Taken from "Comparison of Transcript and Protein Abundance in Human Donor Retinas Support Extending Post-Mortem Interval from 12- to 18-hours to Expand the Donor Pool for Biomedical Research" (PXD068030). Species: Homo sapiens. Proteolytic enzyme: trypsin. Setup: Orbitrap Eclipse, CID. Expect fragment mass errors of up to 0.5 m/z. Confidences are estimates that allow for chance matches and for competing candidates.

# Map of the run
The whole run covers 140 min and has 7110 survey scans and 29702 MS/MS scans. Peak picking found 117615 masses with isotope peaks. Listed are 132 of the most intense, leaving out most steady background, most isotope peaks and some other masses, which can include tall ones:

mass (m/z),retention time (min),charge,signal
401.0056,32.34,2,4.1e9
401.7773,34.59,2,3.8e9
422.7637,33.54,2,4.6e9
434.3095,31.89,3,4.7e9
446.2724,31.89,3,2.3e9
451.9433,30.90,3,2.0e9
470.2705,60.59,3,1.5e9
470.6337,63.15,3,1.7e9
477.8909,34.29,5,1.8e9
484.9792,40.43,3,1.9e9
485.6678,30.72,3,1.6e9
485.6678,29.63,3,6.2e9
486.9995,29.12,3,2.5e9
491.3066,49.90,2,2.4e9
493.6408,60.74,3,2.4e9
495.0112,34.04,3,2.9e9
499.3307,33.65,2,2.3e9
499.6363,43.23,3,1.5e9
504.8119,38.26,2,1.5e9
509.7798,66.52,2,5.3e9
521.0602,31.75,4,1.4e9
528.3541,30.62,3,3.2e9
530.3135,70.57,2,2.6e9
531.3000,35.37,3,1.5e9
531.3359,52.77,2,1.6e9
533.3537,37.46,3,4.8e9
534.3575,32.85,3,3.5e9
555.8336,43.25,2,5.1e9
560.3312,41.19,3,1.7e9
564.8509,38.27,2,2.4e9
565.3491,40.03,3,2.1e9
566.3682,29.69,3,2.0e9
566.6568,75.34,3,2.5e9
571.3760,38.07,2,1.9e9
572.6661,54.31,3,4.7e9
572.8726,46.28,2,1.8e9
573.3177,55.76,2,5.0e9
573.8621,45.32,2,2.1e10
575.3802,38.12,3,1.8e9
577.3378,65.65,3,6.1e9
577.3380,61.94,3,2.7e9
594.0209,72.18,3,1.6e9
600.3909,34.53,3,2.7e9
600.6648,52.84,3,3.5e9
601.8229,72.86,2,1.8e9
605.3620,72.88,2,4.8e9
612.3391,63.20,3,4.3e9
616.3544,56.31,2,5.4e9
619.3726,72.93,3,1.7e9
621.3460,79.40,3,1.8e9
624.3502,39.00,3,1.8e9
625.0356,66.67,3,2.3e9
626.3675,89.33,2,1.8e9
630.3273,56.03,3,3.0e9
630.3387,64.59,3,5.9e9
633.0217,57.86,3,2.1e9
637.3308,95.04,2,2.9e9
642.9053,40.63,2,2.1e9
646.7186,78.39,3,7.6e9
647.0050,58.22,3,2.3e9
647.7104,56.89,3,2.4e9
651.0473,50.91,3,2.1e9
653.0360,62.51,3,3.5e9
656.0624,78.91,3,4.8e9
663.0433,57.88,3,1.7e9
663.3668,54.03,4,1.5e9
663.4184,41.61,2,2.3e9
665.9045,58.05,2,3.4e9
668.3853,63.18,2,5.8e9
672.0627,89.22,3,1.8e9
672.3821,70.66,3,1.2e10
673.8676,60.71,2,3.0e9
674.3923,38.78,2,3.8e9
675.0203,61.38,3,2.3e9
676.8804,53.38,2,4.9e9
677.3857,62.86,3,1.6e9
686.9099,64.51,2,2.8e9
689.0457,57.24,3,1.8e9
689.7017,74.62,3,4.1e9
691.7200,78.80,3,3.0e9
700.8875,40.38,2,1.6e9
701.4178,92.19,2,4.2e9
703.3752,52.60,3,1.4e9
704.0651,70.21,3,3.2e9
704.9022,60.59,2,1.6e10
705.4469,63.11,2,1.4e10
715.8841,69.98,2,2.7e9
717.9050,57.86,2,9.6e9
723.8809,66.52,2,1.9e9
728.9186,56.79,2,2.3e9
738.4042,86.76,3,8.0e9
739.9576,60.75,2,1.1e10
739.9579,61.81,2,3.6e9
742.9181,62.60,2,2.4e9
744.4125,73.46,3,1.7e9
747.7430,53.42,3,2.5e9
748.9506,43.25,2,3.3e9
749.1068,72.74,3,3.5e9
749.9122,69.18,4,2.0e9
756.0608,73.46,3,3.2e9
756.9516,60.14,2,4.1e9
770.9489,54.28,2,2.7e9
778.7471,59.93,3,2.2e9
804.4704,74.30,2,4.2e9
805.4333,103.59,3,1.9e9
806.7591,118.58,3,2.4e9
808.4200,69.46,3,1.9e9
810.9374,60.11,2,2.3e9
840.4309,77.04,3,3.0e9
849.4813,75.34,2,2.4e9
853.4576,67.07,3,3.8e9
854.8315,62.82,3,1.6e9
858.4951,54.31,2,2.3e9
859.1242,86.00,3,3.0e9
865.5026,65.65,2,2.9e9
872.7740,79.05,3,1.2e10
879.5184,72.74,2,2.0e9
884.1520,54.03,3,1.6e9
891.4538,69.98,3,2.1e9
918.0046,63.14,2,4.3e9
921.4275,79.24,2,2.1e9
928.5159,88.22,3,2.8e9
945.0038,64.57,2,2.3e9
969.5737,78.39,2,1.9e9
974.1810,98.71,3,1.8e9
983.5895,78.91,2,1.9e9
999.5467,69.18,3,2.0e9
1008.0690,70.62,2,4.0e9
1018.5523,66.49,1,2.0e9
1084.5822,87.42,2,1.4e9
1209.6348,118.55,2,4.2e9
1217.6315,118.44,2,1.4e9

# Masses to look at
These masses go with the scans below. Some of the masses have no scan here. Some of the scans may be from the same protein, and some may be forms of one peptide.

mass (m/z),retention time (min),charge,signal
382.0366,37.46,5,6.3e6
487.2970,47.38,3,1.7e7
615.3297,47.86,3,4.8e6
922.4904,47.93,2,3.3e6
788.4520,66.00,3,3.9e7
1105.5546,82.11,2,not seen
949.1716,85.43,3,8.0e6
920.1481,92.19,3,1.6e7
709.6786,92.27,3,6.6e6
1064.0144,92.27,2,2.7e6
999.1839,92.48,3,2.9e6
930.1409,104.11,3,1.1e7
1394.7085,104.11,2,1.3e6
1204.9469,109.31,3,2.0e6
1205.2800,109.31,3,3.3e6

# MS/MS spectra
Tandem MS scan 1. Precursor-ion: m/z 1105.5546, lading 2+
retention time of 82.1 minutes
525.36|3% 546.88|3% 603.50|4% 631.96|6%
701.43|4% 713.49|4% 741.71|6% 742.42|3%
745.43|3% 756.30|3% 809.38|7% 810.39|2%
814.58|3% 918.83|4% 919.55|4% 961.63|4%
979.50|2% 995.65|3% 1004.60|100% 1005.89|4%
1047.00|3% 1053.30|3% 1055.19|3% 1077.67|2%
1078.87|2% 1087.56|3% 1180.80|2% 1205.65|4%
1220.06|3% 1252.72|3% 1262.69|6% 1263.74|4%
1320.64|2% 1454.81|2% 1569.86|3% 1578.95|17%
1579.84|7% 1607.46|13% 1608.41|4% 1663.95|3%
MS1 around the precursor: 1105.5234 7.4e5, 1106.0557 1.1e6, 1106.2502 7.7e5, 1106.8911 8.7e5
Rank 1: TTPPMLDSDGSFFLYSK[TMTpro] (0.99)
Peak labels: 701.43 y3 | 814.58 y4 | 961.63 y5 | 1252.72 y8 | 1454.81 y10 | 1569.86 y11 | 1004.60 y15(2+) | 1055.19 y16(2+) | 756.30 b7

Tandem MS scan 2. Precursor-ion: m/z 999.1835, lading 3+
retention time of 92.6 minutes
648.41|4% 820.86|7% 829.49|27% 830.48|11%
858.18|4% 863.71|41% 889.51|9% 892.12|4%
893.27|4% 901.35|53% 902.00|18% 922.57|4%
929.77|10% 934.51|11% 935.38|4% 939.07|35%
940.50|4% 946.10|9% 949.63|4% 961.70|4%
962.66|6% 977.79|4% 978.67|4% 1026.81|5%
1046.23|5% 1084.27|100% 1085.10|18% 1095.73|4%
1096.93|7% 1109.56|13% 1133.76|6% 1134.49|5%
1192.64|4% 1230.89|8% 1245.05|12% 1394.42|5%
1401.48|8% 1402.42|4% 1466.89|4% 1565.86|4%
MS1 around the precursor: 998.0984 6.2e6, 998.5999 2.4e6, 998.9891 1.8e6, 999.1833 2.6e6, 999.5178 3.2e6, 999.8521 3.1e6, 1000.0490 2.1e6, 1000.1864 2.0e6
Rank 1: [TMTpro]-DLMLMSHLQDNIQHADPPVQILY (0.70)
Peak labels: 829.49 y7 | 922.57 b13(2+) | 1026.81 b15(2+) | 1084.27 b16(2+) | 1230.89 b19(2+) | 863.71 b20(3+) | 901.35 b21(3+) | 939.07 b22(3+) | 830.48 y7+i

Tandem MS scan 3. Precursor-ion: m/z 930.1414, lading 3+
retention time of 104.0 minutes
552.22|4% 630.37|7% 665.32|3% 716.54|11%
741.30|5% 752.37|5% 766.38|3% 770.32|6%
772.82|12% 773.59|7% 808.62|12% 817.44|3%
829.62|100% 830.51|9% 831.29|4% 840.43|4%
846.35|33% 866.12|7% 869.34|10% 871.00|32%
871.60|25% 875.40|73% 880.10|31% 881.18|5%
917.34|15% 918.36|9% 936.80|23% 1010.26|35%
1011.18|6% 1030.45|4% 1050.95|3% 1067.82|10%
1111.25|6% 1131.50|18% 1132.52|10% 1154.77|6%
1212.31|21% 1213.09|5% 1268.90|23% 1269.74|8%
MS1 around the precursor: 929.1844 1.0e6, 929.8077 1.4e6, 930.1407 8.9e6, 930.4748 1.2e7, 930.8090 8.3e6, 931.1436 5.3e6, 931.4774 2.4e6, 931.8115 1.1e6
Rank 1: [TMTpro]-YK[TMTpro]DEDGDLITIFDSSDLSF (0.99)
Peak labels: 770.32 y7 | 917.34 y8 | 1030.45 y9 | 1131.50 y10 | 630.37 b5(2+) | 716.54 b7(2+) | 772.82 b8(2+) | 829.62 b9(2+) | 880.10 b10(2+) | 936.80 b11(2+) | 1010.26 b12(2+) | 1067.82 b13(2+) | 1111.25 b14(2+) | 1154.77 b15(2+) | 1212.31 b16(2+) | 1268.90 b17(2+) | 752.37 y7-H2O | 871.00 b10-H2O(2+) | 918.36 y8+i | 1132.52 y10+i

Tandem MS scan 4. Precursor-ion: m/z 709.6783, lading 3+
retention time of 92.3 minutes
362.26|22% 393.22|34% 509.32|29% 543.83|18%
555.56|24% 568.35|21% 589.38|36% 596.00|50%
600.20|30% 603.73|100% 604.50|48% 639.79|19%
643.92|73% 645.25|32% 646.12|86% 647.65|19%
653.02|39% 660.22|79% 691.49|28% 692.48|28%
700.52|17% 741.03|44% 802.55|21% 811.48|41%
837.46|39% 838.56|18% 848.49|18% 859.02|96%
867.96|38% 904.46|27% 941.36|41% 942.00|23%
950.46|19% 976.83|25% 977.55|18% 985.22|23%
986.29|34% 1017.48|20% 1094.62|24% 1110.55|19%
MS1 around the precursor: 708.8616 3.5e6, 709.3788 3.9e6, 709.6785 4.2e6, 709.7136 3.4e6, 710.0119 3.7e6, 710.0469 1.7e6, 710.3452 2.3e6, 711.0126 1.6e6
Rank 1: [TMTpro]-YFC[Carbamidomethyl]ELC[Carbamidomethyl]LDDTLFAR (0.90)
Peak labels: 393.22 y3 | 837.46 y7 | 950.46 y8 | 1110.55 y9 | 904.46 b4 | 1017.48 b5 | 509.32 b5(2+) | 646.12 b7(2+) | 811.48 b10(2+) | 867.96 b11(2+) | 941.36 b12(2+) | 976.83 b13(2+) | 802.55 b10-H2O(2+) | 859.02 b11-H2O(2+) | 838.56 y7+i

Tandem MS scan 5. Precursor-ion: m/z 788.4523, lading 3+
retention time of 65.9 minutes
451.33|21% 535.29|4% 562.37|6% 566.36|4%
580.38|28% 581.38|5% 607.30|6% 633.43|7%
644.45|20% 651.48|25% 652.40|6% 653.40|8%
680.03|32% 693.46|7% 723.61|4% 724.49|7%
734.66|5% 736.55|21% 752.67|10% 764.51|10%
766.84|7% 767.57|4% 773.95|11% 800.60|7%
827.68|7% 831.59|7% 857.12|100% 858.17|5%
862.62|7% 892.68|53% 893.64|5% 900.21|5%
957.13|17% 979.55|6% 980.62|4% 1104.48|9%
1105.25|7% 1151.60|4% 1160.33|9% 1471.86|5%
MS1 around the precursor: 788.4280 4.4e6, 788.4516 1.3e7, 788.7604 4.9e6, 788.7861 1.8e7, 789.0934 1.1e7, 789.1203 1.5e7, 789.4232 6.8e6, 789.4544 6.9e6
Rank 1: [TMTpro]-TEPTAQQNLALQLAEK[TMTpro] (0.99)
Peak labels: 451.33 y1 | 580.38 y2 | 651.48 y3 | 764.51 y4 | 979.55 y15(2+) | 535.29 b2 | 644.45 b9(2+) | 680.03 b10(2+) | 1471.86 b11 | 736.55 b11(2+) | 800.60 b12(2+) | 857.12 b13(2+) | 957.13 b15(2+) | 562.37 y2-H2O | 633.43 y3-H2O | 892.68 b14(2+) or y5 | 581.38 y2+i

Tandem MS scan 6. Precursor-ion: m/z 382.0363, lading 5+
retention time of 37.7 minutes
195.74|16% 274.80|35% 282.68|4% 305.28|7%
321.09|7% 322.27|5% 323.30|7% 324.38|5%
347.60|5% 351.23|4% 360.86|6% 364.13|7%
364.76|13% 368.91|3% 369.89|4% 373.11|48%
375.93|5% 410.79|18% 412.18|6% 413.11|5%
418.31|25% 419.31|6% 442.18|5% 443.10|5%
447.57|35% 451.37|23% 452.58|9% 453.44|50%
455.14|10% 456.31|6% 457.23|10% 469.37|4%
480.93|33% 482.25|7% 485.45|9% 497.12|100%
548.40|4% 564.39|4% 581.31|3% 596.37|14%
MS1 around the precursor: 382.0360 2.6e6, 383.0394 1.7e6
Rank 1: no reliable match

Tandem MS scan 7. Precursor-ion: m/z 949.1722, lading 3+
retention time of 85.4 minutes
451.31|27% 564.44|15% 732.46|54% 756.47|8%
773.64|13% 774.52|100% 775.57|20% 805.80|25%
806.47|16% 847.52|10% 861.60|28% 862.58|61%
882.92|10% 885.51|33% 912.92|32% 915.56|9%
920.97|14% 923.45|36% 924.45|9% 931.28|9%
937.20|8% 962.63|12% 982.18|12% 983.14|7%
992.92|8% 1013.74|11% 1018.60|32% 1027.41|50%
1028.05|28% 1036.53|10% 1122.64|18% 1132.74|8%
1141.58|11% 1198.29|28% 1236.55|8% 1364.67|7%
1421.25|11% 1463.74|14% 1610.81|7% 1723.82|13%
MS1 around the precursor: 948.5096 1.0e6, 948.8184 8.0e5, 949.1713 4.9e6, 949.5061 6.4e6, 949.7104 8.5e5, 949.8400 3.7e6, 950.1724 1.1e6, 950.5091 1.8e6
Rank 1: [TMTpro]-EM[Oxidation]NDLPDTQVFIC[Carbamidomethyl]TSPLLK[TMTpro] (0.99)
Peak labels: 451.31 y1 | 564.44 y2 | 774.52 y4 | 861.60 y5 | 962.63 y6 | 1122.64 y7 | 1018.60 y15(2+) | 923.45 b5 | 1236.55 b8 | 1364.67 b9 | 1463.74 b10 | 732.46 b10(2+) | 1610.81 b11 | 1723.82 b12 | 862.58 b12(2+) | 992.92 b14(2+) | 1036.53 b15(2+) | 1141.58 b17(2+) | 1198.29 b18(2+) | 756.47 y4-H2O | 1027.41 b15-H2O(2+) | 1132.74 b17-H2O(2+) | 805.80 b11(2+) or y11(2+) | 775.57 y4+i | 924.45 b5+i

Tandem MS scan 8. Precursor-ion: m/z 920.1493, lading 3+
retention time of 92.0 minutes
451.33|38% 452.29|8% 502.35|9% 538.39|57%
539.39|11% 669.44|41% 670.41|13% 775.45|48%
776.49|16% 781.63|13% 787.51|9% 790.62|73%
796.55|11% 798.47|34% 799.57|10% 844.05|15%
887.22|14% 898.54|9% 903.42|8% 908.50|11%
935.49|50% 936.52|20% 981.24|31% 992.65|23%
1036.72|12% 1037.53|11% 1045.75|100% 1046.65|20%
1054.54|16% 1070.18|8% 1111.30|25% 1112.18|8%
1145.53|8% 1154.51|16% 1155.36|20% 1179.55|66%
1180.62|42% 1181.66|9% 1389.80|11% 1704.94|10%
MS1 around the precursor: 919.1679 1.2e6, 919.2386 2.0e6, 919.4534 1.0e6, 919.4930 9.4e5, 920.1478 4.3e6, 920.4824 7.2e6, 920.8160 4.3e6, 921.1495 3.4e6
Rank 1: [TMTpro]-VEELC[Carbamidomethyl]PFPLDSLQQEMSK[TMTpro] (0.99)
Peak labels: 451.33 y1 | 538.39 y2 | 669.44 y3 | 798.47 y4 | 1054.54 y6 | 790.62 y11(2+) | 992.65 y14(2+) | 775.45 b4 | 935.49 b5 | 1179.55 b7 | 1389.80 b9 | 796.55 b11(2+) | 1704.94 b12 | 981.24 b14(2+) | 1045.75 b15(2+) | 1111.30 b16(2+) | 1154.51 b17(2+) | 781.63 y11-H2O(2+) | 903.42 y13-H2O(2+) | 787.51 b11-H2O(2+) | 844.05 b12-H2O(2+) | 1036.72 b15-H2O(2+) | 1145.53 b17-H2O(2+) | 452.29 y1+i | 539.39 y2+i | 670.41 y3+i | 776.49 b4+i | 799.57 y4+i | 936.52 b5+i | 1180.62 b7+i

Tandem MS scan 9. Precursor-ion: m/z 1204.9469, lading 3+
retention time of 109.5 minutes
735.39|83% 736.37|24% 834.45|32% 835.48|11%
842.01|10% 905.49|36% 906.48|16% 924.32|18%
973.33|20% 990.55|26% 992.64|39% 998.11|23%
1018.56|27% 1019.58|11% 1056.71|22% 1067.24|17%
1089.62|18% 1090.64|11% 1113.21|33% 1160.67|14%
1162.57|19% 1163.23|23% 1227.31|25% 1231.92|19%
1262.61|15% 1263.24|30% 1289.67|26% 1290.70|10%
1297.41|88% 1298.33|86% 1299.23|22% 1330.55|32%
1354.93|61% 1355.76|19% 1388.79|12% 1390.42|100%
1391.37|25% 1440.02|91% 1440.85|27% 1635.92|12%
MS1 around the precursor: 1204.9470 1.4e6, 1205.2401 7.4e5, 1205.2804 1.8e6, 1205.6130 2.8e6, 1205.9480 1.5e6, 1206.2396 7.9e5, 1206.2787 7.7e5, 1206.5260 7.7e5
Rank 1: [TMTpro]-SLRDDYEVSC[Carbamidomethyl]PELDQLVEAALAVPGVYGSR (0.90)
Peak labels: 735.39 y7 | 834.45 y8 | 905.49 y9 | 1018.56 y10 | 1089.62 y11 | 1160.67 y12 | 1289.67 y13 | 1388.79 y14 | 992.64 b14(2+) | 1056.71 b15(2+) | 1113.21 b16(2+) | 1162.57 b17(2+) | 1227.31 b18(2+) | 1262.61 b19(2+) | 1354.93 b21(2+) | 1390.42 b22(2+) | 1440.02 b23(2+) | 736.37 y7+i | 835.48 y8+i | 906.48 y9+i | 1019.58 y10+i | 1090.64 y11+i | 1290.70 y13+i

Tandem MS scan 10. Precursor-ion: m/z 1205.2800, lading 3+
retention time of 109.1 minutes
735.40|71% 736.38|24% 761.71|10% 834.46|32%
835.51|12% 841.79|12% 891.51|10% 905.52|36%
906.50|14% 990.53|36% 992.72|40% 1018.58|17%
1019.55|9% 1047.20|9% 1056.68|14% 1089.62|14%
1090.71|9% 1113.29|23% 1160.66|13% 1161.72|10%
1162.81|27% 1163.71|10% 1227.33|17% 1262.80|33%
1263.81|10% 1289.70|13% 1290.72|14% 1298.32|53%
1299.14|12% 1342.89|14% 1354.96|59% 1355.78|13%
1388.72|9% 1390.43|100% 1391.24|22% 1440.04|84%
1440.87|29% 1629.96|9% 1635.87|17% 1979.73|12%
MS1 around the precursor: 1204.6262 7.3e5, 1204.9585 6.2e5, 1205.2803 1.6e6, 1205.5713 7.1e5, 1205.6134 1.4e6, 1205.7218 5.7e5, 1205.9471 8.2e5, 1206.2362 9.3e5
Rank 1: [TMTpro]-SLRDDYEVSC[Carbamidomethyl]PELDQLVEAALAVPGVYGSR at M+1 (0.90)
Peak labels: 735.40 y7 | 834.46 y8 | 905.52 y9 | 1018.58 y10 | 1089.62 y11 | 1160.66 y12 | 1289.70 y13 | 1388.72 y14 | 1629.96 y16 | 891.51 b5 | 992.72 b14(2+) | 1056.68 b15(2+) | 1113.29 b16(2+) | 1162.81 b17(2+) | 1227.33 b18(2+) | 1262.80 b19(2+) | 1298.32 b20(2+) | 1354.96 b21(2+) | 1390.43 b22(2+) | 1440.04 b23(2+) | 736.38 y7+i | 835.51 y8+i | 906.50 y9+i | 1019.55 y10+i | 1090.71 y11+i | 1161.72 y12+i

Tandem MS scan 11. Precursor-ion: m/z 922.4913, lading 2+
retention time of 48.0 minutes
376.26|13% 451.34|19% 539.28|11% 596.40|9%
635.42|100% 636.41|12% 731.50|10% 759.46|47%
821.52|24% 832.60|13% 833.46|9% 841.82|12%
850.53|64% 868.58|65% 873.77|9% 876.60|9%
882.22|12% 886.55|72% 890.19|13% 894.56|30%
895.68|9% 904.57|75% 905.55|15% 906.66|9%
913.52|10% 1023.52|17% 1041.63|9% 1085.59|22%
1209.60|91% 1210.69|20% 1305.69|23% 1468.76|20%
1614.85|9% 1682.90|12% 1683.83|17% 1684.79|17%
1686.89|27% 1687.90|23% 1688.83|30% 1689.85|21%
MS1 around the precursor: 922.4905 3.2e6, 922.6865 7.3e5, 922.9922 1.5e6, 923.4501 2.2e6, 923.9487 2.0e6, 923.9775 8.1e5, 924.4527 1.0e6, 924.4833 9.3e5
Rank 1: [TMTpro]-AYGYYTGEPSK[TMTpro] (0.99)
Peak labels: 451.34 y1 | 635.42 y3 | 821.52 y5 | 1085.59 y7 | 1305.69 y9 | 1468.76 y10 | 376.26 b1 | 539.28 b2 | 596.40 b3 | 759.46 b4 | 1023.52 b6 | 1209.60 b8 | 731.50 a4 | 904.57 y6-H2O or b5-H2O | 913.52 precursor-H2O(2+) | 636.41 y3+i | 1210.69 b8+i

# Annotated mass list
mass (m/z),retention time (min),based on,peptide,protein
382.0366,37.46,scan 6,not assigned,-
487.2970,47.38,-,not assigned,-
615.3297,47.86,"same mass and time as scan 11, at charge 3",[TMTpro]-AYGYYTGEPSK[TMTpro],MGST3
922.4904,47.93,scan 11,[TMTpro]-AYGYYTGEPSK[TMTpro],MGST3
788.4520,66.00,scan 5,[TMTpro]-TEPTAQQNLALQLAEK[TMTpro],EIF3CL (or a close relative)
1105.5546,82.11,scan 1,TTPPMLDSDGSFFLYSK[TMTpro],IGHG2 (or a close relative)
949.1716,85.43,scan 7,[TMTpro]-EM[Oxidation]NDLPDTQVFIC[Carbamidomethyl]TSPLLK[TMTpro],NT5C
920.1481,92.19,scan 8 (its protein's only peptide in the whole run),[TMTpro]-VEELC[Carbamidomethyl]PFPLDSLQQEMSK[TMTpro],DHTKD1 (rests on one peptide)
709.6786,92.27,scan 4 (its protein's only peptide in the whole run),[TMTpro]-YFC[Carbamidomethyl]ELC[Carbamidomethyl]LDDTLFAR,RASAL2 (rests on one peptide)
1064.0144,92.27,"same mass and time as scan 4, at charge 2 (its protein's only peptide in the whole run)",[TMTpro]-YFC[Carbamidomethyl]ELC[Carbamidomethyl]LDDTLFAR,RASAL2 (rests on one peptide)
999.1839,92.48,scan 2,[TMTpro]-DLMLMSHLQDNIQHADPPVQILY (uncertain),"EIF3CL (or a close relative), if the peptide is right"
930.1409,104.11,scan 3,[TMTpro]-YK[TMTpro]DEDGDLITIFDSSDLSF,TFG
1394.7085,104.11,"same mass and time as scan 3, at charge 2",[TMTpro]-YK[TMTpro]DEDGDLITIFDSSDLSF,TFG
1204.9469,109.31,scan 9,[TMTpro]-SLRDDYEVSC[Carbamidomethyl]PELDQLVEAALAVPGVYGSR,GALK1
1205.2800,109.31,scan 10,[TMTpro]-SLRDDYEVSC[Carbamidomethyl]PELDQLVEAALAVPGVYGSR at M+1,GALK1